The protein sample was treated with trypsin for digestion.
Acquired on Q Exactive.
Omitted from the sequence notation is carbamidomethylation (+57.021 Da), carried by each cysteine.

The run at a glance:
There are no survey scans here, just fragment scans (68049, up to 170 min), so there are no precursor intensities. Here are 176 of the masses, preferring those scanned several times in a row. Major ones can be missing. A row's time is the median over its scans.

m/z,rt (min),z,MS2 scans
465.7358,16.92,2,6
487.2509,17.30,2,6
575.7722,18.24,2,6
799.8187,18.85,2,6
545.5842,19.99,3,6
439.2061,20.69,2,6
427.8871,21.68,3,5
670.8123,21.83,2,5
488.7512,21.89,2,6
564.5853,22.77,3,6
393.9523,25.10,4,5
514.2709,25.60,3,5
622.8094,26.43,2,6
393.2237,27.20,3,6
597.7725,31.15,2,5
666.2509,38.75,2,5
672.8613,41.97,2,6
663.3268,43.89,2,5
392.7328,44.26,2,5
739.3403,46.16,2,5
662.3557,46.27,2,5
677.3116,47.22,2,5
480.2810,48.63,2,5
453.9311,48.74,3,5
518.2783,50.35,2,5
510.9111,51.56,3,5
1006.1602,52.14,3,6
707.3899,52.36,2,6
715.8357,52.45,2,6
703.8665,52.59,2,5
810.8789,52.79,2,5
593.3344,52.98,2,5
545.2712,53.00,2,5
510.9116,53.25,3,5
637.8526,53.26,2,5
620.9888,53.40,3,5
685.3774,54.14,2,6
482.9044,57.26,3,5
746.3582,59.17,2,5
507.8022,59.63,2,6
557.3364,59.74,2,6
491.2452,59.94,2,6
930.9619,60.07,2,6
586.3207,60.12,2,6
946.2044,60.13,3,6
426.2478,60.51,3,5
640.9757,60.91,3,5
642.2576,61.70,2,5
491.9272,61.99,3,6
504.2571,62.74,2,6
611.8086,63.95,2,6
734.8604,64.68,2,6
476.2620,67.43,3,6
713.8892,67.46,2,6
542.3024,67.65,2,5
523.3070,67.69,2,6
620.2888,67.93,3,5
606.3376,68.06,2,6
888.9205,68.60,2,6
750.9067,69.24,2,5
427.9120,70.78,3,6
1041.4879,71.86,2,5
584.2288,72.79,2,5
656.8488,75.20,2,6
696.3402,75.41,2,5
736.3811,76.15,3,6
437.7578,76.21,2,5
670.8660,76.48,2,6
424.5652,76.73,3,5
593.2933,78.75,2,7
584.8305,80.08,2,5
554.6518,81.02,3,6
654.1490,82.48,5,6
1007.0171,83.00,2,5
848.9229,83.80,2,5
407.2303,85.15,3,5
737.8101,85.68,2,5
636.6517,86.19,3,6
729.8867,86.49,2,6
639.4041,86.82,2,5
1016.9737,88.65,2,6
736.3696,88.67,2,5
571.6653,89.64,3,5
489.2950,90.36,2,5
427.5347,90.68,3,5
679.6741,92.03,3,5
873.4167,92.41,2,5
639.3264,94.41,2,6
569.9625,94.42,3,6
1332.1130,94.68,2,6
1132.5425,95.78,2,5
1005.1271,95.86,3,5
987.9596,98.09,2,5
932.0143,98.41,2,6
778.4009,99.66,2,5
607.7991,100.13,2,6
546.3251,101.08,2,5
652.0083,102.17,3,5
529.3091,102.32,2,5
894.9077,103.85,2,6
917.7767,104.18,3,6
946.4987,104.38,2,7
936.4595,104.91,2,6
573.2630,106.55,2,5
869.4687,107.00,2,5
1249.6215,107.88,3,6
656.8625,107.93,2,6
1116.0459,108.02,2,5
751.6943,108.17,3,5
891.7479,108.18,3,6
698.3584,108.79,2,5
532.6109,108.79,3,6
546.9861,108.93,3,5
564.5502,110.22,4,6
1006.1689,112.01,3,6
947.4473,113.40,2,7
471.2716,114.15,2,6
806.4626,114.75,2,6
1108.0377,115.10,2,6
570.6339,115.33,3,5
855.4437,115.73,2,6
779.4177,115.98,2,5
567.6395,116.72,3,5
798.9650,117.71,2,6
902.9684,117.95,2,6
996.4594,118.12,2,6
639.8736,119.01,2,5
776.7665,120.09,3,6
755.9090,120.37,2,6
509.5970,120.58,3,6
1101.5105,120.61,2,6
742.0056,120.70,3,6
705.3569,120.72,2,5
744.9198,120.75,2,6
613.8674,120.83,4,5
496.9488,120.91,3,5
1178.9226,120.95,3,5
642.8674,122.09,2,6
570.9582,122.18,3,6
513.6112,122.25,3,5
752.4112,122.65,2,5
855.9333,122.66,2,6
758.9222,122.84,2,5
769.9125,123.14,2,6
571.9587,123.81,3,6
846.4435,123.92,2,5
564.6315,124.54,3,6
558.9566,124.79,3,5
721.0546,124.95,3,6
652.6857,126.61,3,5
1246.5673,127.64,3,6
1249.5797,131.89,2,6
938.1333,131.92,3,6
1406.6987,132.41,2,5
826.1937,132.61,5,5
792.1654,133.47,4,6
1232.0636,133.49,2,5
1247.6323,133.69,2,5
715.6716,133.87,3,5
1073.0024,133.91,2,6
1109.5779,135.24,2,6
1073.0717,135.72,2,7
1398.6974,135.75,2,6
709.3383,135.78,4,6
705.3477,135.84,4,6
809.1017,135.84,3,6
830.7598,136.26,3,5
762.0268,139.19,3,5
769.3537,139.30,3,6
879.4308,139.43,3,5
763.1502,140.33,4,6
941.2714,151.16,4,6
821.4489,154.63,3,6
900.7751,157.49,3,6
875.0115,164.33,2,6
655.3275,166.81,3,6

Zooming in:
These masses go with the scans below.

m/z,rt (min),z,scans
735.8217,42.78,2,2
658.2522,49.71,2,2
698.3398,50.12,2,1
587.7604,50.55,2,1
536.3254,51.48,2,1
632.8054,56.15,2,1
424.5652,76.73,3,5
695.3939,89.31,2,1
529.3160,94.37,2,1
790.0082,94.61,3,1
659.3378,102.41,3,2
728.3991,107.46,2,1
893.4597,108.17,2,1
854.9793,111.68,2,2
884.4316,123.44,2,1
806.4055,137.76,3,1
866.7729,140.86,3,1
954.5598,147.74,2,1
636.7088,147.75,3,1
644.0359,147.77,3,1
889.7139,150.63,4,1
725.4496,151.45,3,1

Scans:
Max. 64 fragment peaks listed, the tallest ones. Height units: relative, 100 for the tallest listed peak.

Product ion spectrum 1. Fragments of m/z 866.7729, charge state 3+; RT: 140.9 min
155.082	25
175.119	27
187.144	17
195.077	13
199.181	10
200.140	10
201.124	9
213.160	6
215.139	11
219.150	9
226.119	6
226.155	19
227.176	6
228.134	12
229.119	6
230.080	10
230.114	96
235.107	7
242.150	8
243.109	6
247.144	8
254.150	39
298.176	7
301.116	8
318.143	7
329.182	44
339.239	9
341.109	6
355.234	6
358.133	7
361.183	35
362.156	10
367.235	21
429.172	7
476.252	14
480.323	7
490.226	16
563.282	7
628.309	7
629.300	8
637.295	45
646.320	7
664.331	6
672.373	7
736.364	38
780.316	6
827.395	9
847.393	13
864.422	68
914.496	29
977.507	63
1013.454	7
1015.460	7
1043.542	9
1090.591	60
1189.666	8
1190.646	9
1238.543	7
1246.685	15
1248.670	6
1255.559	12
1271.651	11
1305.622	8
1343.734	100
Top hit: TQVFSTYADNQPGVLIQVFEGER [very strong, 99%]
Fragment ions:
155.082	int(PG)
175.119	y1
199.181	int(LI-CO)
200.140	int(QV-CO)
213.160	int(VL)
219.150	int(VF-CO)
226.119	int(QP)
227.176	int(LI)
228.134	int(QV)
230.114	b2
235.107	int(FS)
242.150	int(IQ)
243.109	int(NQ)
247.144	int(VF)
254.150	int(PGV)
301.116	int(ADN)
329.182	b3
355.234	int(LIQ)
361.183	y3
367.235	int(PGVL)
429.172	int(ADNQ)
476.252	b4
490.226	y4
563.282	b5
637.295	y5
646.320	b6-H2O
664.331	b6
672.373	y12^2+
736.364	y6
827.395	b7
847.393	y7-NH3
864.422	y7
977.507	y8
1013.454	b9
1090.591	y9
1189.666	y10
1238.543	b11-NH3
1246.685	y11
1255.559	b11
1343.734	y12

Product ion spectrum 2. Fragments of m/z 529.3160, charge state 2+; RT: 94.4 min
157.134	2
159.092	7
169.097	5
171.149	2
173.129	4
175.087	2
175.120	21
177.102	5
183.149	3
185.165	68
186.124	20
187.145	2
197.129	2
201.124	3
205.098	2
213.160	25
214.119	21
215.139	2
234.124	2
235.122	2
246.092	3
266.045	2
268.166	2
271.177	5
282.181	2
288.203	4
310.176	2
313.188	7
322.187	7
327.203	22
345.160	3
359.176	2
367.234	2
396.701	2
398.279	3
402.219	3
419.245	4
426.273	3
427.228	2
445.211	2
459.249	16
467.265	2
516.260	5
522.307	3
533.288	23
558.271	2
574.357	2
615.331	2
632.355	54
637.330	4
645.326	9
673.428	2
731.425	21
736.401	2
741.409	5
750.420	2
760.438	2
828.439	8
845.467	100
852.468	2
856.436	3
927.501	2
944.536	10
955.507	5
Top hit: LVNVVNMIR [very strong, 99%]
Fragment ions:
175.120	y1
185.165	a2
186.124	int(VN-CO)
213.160	b2
214.119	int(VN)
246.092	int(NM)
271.177	y2-NH3
288.203	y2
310.176	b3-NH3
313.188	int(VNV)
327.203	b3
345.160	int(VNM)
359.176	int(NMI)
398.279	a4
402.219	y3-NH3
419.245	y3
426.273	b4
427.228	int(NVVN)
516.260	y4-NH3
533.288	y4
615.331	y5-NH3
632.355	y5
731.425	y6
828.439	y7-NH3
845.467	y7
927.501	y8-NH3
944.536	y8

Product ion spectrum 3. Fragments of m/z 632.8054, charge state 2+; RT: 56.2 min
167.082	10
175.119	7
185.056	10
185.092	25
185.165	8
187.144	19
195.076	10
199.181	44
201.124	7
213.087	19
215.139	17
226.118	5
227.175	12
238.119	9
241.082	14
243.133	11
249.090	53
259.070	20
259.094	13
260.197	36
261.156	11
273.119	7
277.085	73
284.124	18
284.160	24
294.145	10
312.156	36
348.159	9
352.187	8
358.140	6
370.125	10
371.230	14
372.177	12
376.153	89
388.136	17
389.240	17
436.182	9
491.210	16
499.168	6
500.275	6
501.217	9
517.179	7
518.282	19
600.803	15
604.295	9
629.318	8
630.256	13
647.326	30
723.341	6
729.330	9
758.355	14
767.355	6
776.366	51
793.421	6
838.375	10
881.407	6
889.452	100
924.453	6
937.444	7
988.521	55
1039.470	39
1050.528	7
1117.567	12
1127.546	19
Top hit: M[Oxidation]EVLEEEELK [very strong, 99%]
Fragment ions:
213.087	b2-CH4SO
215.139	int(LE-CO)
241.082	int(EE-H2O)
243.133	int(LE)
249.090	a2
259.094	int(EE)
260.197	y2
277.085	b2
312.156	b3-CH4SO
348.159	a3
358.140	b3-H2O
370.125	int(EEE-H2O)
371.230	y3-H2O
372.177	int(LEE)
376.153	b3
388.136	int(EEE)
389.240	y3
500.275	y4-H2O
501.217	int(LEEE)
517.179	int(EEEE)
518.282	y4
600.803	parent-CH4SO^2+
629.318	y5-H2O
647.326	y5
758.355	y6-H2O
776.366	y6
889.452	y7
988.521	y8
1117.567	y9

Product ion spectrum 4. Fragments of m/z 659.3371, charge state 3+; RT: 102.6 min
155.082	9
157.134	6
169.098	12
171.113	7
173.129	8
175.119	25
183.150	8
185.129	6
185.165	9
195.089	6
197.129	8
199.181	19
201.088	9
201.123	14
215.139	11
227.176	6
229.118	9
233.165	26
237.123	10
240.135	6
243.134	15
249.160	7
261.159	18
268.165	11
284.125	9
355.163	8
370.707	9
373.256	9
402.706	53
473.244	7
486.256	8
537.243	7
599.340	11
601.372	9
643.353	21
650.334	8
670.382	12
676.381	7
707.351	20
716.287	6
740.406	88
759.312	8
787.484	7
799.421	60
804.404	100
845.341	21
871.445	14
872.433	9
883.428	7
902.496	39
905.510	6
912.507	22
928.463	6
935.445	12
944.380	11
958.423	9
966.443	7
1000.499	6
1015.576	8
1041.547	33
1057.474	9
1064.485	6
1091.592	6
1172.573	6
Top hit: KELDIAE[Methyl]VEMPGLM[Oxidation]NTR [very weak, 30%] / KELDIAEVE[Methyl]MPGLM[Oxidation]NTR [very weak, 5%]
Fragment ions, taking the likeliest candidate:
175.119	y1
240.135	b2-H2O
268.165	int(PGL)
370.707	y7-CH4SO^2+
402.706	y7^2+
473.244	y4-CH4SO
486.256	b4
537.243	y4
599.340	b5
643.353	y6-CH4SO
650.334	y5
670.382	b6
707.351	y6
740.406	y7-CH4SO
804.404	y7
871.445	y8-CH4SO
912.507	b8
935.445	y8
1041.547	b9
1064.485	y9

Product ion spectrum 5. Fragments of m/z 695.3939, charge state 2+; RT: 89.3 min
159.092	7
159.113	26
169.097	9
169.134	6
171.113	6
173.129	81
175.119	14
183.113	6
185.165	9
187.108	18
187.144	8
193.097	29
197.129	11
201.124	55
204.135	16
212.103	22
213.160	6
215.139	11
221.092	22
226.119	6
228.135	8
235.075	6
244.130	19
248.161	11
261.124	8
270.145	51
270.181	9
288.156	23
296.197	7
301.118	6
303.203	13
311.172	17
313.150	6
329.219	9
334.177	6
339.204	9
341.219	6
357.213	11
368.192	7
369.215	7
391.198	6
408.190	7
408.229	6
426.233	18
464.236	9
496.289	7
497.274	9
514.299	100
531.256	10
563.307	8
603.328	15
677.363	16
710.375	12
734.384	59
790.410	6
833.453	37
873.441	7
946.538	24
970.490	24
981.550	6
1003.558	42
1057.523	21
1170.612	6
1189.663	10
Top hit: SISVGIVGYPNVGK [very strong, 99%]
Fragment ions:
171.113	int(GI)
173.129	a2
183.113	b2-H2O
185.165	int(IV-CO)
187.108	y2-NH3
193.097	int(GY-CO)
201.124	b2
204.135	y2
212.103	int(PN)
213.160	int(IV)
221.092	int(GY)
226.119	int(SVG-H2O)
244.130	int(SVG)
261.124	int(YP)
270.145	b3-H2O
270.181	int(VGI)
288.156	b3
303.203	y3
311.172	int(PNV)
357.213	int(ISVG)
368.192	int(PNVG)
369.215	b4-H2O
426.233	b5-H2O
497.274	y5-NH3
514.299	y5
677.363	y6
734.384	y7
833.453	y8
946.538	y9
1003.558	y10
1189.663	y12

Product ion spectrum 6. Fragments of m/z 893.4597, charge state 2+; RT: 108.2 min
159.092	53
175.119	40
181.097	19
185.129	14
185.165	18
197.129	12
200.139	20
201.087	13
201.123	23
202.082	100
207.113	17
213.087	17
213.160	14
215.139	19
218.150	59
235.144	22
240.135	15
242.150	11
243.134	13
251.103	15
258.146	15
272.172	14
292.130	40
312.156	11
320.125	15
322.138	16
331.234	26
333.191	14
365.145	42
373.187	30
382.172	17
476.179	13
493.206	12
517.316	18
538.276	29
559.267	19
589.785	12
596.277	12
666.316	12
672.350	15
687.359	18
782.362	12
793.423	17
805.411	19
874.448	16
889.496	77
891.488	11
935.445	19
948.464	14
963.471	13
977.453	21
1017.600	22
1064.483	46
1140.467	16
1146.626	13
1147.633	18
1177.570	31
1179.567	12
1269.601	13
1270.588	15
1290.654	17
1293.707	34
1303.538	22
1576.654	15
Top hit: SNYQFEKPFQWLAK [very strong, 99%]
Fragment ions:
159.092	imm. W
200.139	y2-H2O
201.123	y2-NH3
202.082	b2
218.150	y2
331.234	y3
365.145	b3
373.187	int(PFQ)
476.179	b4-NH3
493.206	b4
517.316	y4
559.267	int(PFQW)
672.350	int(PFQWL)
889.496	y7
977.453	b8-NH3
1017.600	y8
1146.626	y9
1147.633	y9 iso1
1269.601	b10
1293.707	y10

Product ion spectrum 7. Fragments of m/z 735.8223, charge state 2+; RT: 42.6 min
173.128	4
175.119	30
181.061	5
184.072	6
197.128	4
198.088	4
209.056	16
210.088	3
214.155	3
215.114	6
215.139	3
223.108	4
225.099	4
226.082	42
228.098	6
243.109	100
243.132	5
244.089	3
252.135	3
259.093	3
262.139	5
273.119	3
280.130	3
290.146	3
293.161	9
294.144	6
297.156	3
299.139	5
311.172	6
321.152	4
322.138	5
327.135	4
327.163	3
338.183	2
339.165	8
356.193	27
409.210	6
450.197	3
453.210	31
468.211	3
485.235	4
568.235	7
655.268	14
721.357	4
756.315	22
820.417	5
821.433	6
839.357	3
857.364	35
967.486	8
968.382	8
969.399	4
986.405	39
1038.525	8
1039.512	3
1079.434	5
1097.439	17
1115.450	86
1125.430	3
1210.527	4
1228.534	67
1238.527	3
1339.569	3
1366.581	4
Top hit: no confident match

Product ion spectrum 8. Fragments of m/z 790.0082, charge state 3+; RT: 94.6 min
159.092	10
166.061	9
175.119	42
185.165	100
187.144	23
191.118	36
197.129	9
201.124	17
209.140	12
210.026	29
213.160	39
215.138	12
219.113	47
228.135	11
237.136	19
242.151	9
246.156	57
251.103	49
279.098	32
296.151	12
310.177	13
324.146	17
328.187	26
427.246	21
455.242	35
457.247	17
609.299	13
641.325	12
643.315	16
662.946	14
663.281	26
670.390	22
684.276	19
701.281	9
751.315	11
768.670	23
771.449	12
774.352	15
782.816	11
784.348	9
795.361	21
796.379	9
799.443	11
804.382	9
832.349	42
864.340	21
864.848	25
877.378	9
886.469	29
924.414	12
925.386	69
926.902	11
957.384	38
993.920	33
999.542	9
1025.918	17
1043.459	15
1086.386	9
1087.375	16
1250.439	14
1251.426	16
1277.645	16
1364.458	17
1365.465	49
Top hit: AFVHWYVGEGM[Oxidation]EEGEFSEAR with a sodium ion in place of a proton (+21.982 Da) (unlocalised) [strong, 90%]
Fragment ions:
159.092	imm. W
175.119	y1
191.118	a2
219.113	b2
246.156	y2
296.151	y5-H2O^2+
427.246	a4
455.242	b4
609.299	y5
641.325	b5
684.276	y17^3+
768.670	parent-CH4SO^3+
782.816	y14^2+
795.361	y7
804.382	b6
832.349	y15-CH4SO^2+
864.340	y15^2+
864.848	y15^2+ iso1
924.414	y8
925.386	y16-CH4SO^2+
957.384	y16^2+
993.920	y17-CH4SO^2+
1025.918	y17^2+

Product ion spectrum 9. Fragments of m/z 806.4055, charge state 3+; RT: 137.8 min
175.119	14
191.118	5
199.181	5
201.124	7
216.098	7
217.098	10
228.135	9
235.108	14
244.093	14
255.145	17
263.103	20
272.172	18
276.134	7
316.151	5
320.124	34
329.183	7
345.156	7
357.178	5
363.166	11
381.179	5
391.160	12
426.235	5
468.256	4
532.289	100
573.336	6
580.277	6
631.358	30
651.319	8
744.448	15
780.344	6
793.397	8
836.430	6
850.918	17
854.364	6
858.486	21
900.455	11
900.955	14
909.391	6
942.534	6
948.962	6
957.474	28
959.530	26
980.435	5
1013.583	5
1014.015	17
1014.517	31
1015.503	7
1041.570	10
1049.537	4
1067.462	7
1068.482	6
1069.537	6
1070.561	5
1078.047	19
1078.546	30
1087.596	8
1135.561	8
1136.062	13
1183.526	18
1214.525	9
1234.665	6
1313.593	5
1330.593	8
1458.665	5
Top hit: FDGALNVDVTEFQTNLVPYPR with a sodium ion in place of a proton (+21.982 Da) (unlocalised) [strong, 90%]
Fragment ions:
175.119	y1
201.124	int(VT)
216.098	int(TN)
228.135	int(LN)
235.108	a2
244.093	int(DGA)
255.145	y2-NH3
263.103	b2
272.172	y2
276.134	int(FQ)
316.151	int(DVT)
320.124	b3
329.183	int(TNL)
357.178	int(DGAL)
363.166	a4
391.160	b4
532.289	y4
631.358	y5
744.448	y6
793.397	y13^2+
850.918	y14^2+
858.486	y7
900.455	y15^2+
900.955	y15^2+ iso1
948.962	y16-NH3^2+
957.474	y16^2+
959.530	y8
1014.015	y17^2+
1014.517	y17^2+ iso1
1049.537	y18^2+
1069.537	y19-NH3^2+
1070.561	y9-NH3
1078.047	y19^2+
1078.546	y19^2+ iso1
1087.596	y9
1135.561	y20^2+
1136.062	y20^2+ iso1
1183.526	b11
1234.665	y10
1330.593	b12
1458.665	b13

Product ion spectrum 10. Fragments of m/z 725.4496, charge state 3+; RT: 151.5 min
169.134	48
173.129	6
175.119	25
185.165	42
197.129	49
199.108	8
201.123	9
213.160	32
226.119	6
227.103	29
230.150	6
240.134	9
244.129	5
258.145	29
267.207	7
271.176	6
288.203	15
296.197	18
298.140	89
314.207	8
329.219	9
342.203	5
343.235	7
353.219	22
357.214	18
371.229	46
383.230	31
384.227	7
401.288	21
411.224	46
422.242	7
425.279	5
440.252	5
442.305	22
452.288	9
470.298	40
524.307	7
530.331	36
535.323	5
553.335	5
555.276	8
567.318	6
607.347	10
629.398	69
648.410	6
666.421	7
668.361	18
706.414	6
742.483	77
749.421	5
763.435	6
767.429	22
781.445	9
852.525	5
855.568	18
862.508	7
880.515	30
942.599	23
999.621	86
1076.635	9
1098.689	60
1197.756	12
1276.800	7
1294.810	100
Top hit: IVTGVPEAIPVVGSLLVELLR [very strong, 99%]
Fragment ions:
169.134	int(VP-CO)
173.129	int(VT-CO)
175.119	y1
185.165	a2
197.129	int(VP)
199.108	int(PE-CO)
201.123	int(VT)
213.160	b2
226.119	int(VGS-H2O)
227.103	int(PE)
240.134	int(VTG-H2O)
244.129	int(VGS)
258.145	int(VTG)
271.176	y2-NH3
288.203	y2
296.197	b3-H2O
298.140	int(PEA)
314.207	b3
342.203	int(LVE)
343.235	a4
353.219	b4-H2O
357.214	int(VTGV)
371.229	b4
401.288	y3
411.224	int(PEAI)
440.252	int(PVVGS)
442.305	a5
452.288	b5-H2O
470.298	b5
530.331	y4
553.335	int(PVVGSL)
607.347	int(PEAIPV)
629.398	y5
742.483	y6
749.421	b8-H2O
767.429	b8
852.525	a9
855.568	y7
862.508	b9-H2O
880.515	b9
942.599	y8
999.621	y9
1076.635	b11
1098.689	y10
1197.756	y11
1276.800	y12-H2O
1294.810	y12

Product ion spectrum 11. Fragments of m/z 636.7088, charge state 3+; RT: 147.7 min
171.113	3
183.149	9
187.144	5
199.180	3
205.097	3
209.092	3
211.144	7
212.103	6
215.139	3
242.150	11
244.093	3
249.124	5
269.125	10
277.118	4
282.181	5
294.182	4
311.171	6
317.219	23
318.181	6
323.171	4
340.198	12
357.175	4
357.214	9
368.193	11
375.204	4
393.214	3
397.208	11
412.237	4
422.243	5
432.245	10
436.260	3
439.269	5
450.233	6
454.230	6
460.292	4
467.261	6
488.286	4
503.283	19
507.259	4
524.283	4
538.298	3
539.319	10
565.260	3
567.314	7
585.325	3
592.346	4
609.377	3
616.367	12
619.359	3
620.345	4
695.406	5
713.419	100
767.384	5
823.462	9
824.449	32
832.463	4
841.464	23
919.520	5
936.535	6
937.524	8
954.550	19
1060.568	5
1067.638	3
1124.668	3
Top hit: GPNVVGIFGLLQPLADGLK [weak, 50%] / GPNVVGLFGLLQPLADGLK [weak, 50%]
Fragment ions, taking the likeliest candidate:
171.113	int(GI)
183.149	int(PL-CO)
205.097	int(FG)
211.144	int(PL)
212.103	int(PN)
242.150	int(LQ)
244.093	int(ADG)
269.125	b3
282.181	int(PLA)
311.171	int(PNV)
317.219	y3
318.181	int(GIF)
340.198	a4
357.175	int(LADG)
357.214	y7^2+
368.193	b4
375.204	int(GIFG)
397.208	int(PLAD)
412.237	y8-H2O^2+
432.245	y4
439.269	a5
450.233	b5-NH3
454.230	int(PLADG)
467.261	b5
503.283	y5
507.259	b6-NH3
524.283	b6
567.314	int(PLADGL)
616.367	y6
619.359	b7-H2O
620.345	b7-NH3
695.406	y7-H2O
713.419	y7
824.449	y8-NH3
841.464	b9
936.535	b10-H2O
954.550	parent^2+
1124.668	y11

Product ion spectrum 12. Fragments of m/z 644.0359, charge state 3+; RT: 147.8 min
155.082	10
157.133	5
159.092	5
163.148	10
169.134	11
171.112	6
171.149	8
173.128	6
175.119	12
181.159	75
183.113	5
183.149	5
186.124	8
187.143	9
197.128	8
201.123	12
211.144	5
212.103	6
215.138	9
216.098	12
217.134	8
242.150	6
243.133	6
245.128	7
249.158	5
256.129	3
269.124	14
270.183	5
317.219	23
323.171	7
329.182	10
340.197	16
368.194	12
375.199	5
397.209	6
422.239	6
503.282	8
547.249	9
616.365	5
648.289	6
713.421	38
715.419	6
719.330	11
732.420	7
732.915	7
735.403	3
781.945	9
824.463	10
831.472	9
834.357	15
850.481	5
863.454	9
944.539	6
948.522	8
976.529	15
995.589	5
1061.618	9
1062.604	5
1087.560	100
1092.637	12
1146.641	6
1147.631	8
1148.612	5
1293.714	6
Top hit: no confident match

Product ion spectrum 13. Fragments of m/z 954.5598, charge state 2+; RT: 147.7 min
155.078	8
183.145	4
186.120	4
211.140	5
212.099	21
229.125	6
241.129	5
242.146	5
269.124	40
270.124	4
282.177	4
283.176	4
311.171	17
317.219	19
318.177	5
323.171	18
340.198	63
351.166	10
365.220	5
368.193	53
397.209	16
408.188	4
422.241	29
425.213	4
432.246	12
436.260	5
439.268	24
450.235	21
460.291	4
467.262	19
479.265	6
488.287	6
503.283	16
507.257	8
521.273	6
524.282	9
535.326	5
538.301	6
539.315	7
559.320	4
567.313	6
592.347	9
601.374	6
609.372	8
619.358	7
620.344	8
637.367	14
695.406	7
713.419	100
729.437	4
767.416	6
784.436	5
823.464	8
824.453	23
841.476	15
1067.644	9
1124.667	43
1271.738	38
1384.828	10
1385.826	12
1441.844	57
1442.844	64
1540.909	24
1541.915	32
Top hit: GPNVVGIFGLLQPLADGLK [weak, 50%] / GPNVVGLFGLLQPLADGLK [weak, 50%]
Fragment ions, taking the likeliest candidate:
241.129	a3
269.124	b3
311.171	int(PNV)
317.219	y3
340.198	a4
351.166	b4-NH3
368.193	b4
397.209	int(PLAD)
432.246	y4
439.268	a5
450.235	b5-NH3
467.262	b5
503.283	y5
507.257	b6-NH3
524.282	b6
567.313	int(PLADGL)
609.372	a7
619.358	b7-H2O
620.344	b7-NH3
637.367	b7
695.406	y7-H2O
713.419	y7
767.416	b8-NH3
784.436	b8
823.464	y8-H2O
824.453	y8-NH3
841.476	y8
1124.667	y11
1271.738	y12
1384.828	y13
1385.826	y13 iso1
1441.844	y14
1442.844	y14 iso1
1540.909	y15
1541.915	y15 iso1

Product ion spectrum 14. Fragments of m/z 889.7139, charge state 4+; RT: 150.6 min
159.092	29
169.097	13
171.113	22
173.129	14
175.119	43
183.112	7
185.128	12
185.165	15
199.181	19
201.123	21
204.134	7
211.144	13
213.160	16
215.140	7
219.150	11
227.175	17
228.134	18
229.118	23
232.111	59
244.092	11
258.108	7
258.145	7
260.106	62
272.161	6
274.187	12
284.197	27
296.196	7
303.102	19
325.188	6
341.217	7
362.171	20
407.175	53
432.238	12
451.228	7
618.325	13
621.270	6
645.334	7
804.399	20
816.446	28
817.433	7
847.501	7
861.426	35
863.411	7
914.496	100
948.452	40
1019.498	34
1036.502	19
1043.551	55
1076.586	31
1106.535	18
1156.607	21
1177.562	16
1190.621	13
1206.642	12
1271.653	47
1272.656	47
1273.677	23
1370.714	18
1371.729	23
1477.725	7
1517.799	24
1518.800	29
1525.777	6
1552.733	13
Top hit: GILYVDEVNLLDDHLVDILLDSAASGWNTVER picked at isotope +1 [moderate, 80%] / GILYVDEVN[Deamidated]LLDDHLVDILLDSAASGWNTVER [very weak, 10%]
Fragment ions, taking the likeliest candidate:
159.092	imm. W
171.113	b2
175.119	y1
284.197	b3
341.217	int(NLL)
618.325	y5
804.399	y6
861.426	y7
948.452	y8
1019.498	y9
1177.562	y11

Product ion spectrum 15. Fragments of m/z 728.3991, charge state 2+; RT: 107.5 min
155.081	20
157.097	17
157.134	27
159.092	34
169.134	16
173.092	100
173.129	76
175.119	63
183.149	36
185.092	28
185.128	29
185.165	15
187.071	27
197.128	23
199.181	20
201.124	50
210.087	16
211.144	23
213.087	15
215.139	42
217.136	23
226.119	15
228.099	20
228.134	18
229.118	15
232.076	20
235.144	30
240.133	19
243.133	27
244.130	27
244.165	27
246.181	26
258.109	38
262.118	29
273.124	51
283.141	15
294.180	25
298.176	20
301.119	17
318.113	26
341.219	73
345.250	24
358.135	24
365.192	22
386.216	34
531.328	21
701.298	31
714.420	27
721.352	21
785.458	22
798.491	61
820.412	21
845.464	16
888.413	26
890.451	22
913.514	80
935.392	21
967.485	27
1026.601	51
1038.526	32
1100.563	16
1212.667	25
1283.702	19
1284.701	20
Top hit: TAAGELDGPLWVVK [very strong, 99%]
Fragment ions:
155.081	b2-H2O
159.092	imm. W
173.092	b2
226.119	b3-H2O
244.130	b3
246.181	y2
258.109	int(AGE)
283.141	b4-H2O
345.250	y3
531.328	y4
798.491	y7
913.514	y8
1026.601	y9
1212.667	y11
1283.702	y12
1284.701	y12 iso1

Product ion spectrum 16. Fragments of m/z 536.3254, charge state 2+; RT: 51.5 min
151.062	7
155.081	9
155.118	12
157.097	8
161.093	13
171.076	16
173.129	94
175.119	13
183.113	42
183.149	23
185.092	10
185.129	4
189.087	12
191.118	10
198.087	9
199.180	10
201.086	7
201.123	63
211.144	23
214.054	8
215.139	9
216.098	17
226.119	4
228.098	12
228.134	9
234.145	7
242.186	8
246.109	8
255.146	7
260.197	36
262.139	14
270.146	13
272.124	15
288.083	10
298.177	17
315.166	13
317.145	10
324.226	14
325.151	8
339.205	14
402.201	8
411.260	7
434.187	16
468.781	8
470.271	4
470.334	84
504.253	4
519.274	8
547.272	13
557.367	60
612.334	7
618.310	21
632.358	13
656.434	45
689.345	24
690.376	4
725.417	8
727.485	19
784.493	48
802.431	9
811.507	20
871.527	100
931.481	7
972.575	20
Top hit: VTSGAVSPILK [very strong, 99%]
Fragment ions:
157.097	int(SP-CO)
161.093	int(TS-CO)
171.076	int(TS-H2O)
173.129	a2
183.113	b2-H2O
183.149	int(PI-CO)
185.092	int(SP)
189.087	int(TS)
198.087	int(SGA-H2O)
201.123	b2
211.144	int(PI)
216.098	int(SGA)
228.098	int(TSG-H2O)
228.134	int(GAV)
242.186	y2-H2O
246.109	int(TSG)
260.197	y2
270.146	b3-H2O
298.177	int(SPI)
315.166	int(SGAV)
317.145	int(TSGA)
324.226	int(PIL)
411.260	int(SPIL)
470.334	y4
557.367	y5
656.434	y6
784.493	y8
871.527	y9
972.575	y10

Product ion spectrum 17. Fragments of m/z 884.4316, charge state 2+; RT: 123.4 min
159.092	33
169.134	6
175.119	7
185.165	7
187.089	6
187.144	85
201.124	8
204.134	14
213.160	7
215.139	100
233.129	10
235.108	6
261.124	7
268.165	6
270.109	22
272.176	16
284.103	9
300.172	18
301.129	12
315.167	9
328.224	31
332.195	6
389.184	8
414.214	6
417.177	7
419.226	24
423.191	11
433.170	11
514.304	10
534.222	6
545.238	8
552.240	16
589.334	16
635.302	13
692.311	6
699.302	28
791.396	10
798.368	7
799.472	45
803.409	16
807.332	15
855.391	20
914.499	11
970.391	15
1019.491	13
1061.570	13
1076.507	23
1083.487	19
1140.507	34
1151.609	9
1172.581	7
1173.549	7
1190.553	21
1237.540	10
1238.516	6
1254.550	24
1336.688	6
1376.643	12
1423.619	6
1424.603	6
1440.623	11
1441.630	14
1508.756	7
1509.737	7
Top hit: not identified

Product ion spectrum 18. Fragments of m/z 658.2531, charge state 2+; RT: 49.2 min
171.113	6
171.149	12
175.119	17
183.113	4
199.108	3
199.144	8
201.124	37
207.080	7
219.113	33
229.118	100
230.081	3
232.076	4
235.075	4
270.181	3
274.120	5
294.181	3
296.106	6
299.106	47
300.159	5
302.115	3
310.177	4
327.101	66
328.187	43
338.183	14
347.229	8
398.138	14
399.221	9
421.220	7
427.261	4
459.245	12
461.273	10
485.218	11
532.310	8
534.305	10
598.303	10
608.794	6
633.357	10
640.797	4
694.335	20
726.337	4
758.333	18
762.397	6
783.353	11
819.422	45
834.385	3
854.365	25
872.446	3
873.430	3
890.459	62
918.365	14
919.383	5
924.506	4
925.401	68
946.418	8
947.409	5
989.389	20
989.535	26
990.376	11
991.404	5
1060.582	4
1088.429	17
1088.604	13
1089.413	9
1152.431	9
Top hit: YM[Oxidation]SCCLM[Oxidation]YR [strong, 90%]
Fragment ions:
175.119	y1
338.183	y2
398.138	b3
421.220	y3-CH4SO
485.218	y3
534.305	y4-CH4SO
598.303	y4
694.335	y5-CH4SO
758.333	y5
854.365	y6-CH4SO
918.365	y6
1088.429	y8-CH4SO
1152.431	y8

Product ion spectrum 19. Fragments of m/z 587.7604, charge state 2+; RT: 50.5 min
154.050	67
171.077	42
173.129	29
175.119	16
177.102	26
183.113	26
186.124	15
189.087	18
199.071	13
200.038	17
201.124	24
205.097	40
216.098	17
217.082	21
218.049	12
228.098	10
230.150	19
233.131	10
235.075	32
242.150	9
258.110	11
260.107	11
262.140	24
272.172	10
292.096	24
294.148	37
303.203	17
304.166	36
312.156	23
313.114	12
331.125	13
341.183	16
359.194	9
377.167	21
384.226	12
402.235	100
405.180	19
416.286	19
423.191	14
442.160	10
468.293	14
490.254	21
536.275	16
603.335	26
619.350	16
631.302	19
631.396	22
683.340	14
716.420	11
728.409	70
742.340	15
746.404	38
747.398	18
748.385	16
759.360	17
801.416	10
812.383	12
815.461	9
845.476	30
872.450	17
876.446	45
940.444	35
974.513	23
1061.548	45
Top hit: SM[Oxidation]GAEFLEM[Oxidation]K [strong, 90%]
Fragment ions:
171.077	b2-CH4SO
228.098	b3-CH4SO
230.150	y2-CH4SO
235.075	b2
292.096	b3
294.148	y2
359.194	y3-CH4SO
405.180	y3-H2O
423.191	y3
536.275	y4
619.350	y5-CH4SO
683.340	y5
748.385	y6-CH4SO
812.383	y6
876.446	y8-CH4SO
940.444	y8

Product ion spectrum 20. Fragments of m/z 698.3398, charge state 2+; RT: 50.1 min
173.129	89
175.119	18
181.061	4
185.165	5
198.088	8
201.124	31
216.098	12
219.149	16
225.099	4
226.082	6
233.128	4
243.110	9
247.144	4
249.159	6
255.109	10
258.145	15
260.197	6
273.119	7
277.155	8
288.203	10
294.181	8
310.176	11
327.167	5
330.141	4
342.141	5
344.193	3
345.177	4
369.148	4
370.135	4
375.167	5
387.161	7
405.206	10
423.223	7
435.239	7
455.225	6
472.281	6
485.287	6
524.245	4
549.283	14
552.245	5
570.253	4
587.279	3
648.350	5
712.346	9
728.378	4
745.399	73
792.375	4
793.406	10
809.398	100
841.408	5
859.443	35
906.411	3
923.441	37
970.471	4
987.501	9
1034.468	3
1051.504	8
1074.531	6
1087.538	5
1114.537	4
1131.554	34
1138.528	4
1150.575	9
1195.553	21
Top hit: SIGSQNPYNM[Oxidation]IR [very strong, 98%]
Fragment ions:
173.129	a2
175.119	y1
198.088	int(SQ-H2O)
201.124	b2
216.098	int(SQ)
243.110	int(QN)
255.109	int(GSQ-H2O)
258.145	b3
273.119	int(GSQ)
288.203	y2
327.167	b4-H2O
330.141	int(SQN)
345.177	b4
375.167	int(NPY)
387.161	int(GSQN)
405.206	y6^2+
435.239	y3
455.225	b5-H2O
485.287	y4-CH4SO
549.283	y4
570.253	b6-NH3
587.279	b6
648.350	y5-CH4SO
712.346	y5
745.399	y6-CH4SO
792.375	y6-NH3
809.398	y6
859.443	y7-CH4SO
906.411	y7-NH3
923.441	y7
987.501	y8-CH4SO
1034.468	y8-NH3
1051.504	y8
1074.531	y9-CH4SO
1131.554	y10-CH4SO
1138.528	y9
1195.553	y10

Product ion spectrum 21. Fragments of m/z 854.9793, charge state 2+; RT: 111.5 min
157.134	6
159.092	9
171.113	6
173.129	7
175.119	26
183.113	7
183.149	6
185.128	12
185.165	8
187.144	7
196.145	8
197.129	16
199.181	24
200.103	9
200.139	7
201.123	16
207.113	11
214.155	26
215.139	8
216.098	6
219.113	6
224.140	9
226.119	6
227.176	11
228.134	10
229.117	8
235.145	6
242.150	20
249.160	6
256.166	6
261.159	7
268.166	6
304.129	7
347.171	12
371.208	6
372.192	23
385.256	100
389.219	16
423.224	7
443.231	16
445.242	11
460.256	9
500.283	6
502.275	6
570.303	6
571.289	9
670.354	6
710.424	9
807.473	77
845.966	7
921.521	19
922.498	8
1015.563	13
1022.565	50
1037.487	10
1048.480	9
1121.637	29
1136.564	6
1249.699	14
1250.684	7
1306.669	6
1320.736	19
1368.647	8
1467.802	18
Top hit: QLFAQVTNPPIDPLR [very strong, 99%]
Fragment ions:
173.129	int(VT-CO)
175.119	y1
183.113	int(VT-H2O)
200.103	int(AQ)
200.139	int(QV-CO)
201.123	int(VT)
214.155	a2
216.098	int(TN)
219.113	int(FA)
224.140	b2-H2O
228.134	int(QV)
229.117	int(ID)
242.150	b2
261.159	int(LF)
347.171	int(FAQ)
371.208	b3-H2O
372.192	b3-NH3
385.256	y3
389.219	b3
423.224	int(PPID)
443.231	b4-NH3
460.256	b4
500.283	y4
570.303	b5-H2O
571.289	b5-NH3
670.354	b6-NH3
710.424	y6
807.473	y7
845.966	parent-H2O^2+
921.521	y8
1022.565	y9
1121.637	y10
1249.699	y11
1306.669	b12-H2O
1320.736	y12
1467.802	y13

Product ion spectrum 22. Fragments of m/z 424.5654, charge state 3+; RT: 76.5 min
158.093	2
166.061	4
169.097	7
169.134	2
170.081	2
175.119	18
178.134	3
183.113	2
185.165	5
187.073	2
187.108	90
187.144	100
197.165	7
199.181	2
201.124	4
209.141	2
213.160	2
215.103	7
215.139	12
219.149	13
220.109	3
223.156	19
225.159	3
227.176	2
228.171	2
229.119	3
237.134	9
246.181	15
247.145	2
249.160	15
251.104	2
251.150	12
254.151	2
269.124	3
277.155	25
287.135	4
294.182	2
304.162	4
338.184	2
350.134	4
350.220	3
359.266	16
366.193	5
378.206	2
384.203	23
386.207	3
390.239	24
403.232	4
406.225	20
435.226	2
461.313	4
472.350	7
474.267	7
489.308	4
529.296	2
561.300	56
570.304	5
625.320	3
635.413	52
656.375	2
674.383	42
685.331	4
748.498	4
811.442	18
Top hit: DVFVHISAVER [very strong, 99%]
Fragment ions:
158.093	y1-NH3
175.119	y1
187.108	a2
215.103	b2
287.135	y2-NH3
304.162	y2
338.184	int(HIS)
350.220	int(VHI)
384.203	int(FVH)
386.207	y3-NH3
403.232	y3
406.225	y7^2+
435.226	b8^2+
474.267	y4
529.296	y9^2+
561.300	y5
656.375	y6-H2O
674.383	y6
811.442	y7

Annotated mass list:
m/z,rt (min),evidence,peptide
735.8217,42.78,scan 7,unlabelled
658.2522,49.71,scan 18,YM[Oxidation]SCCLM[Oxidation]YR
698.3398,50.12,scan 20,SIGSQNPYNM[Oxidation]IR
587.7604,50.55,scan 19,SM[Oxidation]GAEFLEM[Oxidation]K
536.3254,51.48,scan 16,VTSGAVSPILK
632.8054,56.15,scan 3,M[Oxidation]EVLEEEELK
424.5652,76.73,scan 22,DVFVHISAVER
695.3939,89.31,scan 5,SISVGIVGYPNVGK
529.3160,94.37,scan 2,LVNVVNMIR
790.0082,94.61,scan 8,AFVHWYVGEGM[Oxidation]EEGEFSEAR + a sodium ion in place of a proton (+21.982 Da) (site open)
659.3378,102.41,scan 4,KELDIAE[Methyl]VEMPGLM[Oxidation]NTR (only a guess)
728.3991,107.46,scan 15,TAAGELDGPLWVVK
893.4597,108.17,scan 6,SNYQFEKPFQWLAK
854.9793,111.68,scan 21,QLFAQVTNPPIDPLR
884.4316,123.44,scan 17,unlabelled
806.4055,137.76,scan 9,FDGALNVDVTEFQTNLVPYPR with a sodium ion in place of a proton (+21.982 Da); the site is not settled
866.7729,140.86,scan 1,TQVFSTYADNQPGVLIQVFEGER
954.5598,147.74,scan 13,GPNVVGIFGLLQPLADGLK (I or L uncertain)
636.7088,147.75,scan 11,GPNVVGIFGLLQPLADGLK (I or L uncertain)
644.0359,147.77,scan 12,unlabelled
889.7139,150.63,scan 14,GILYVDEVNLLDDHLVDILLDSAASGWNTVER picked at isotope +1 (uncertain)
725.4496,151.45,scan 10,IVTGVPEAIPVVGSLLVELLR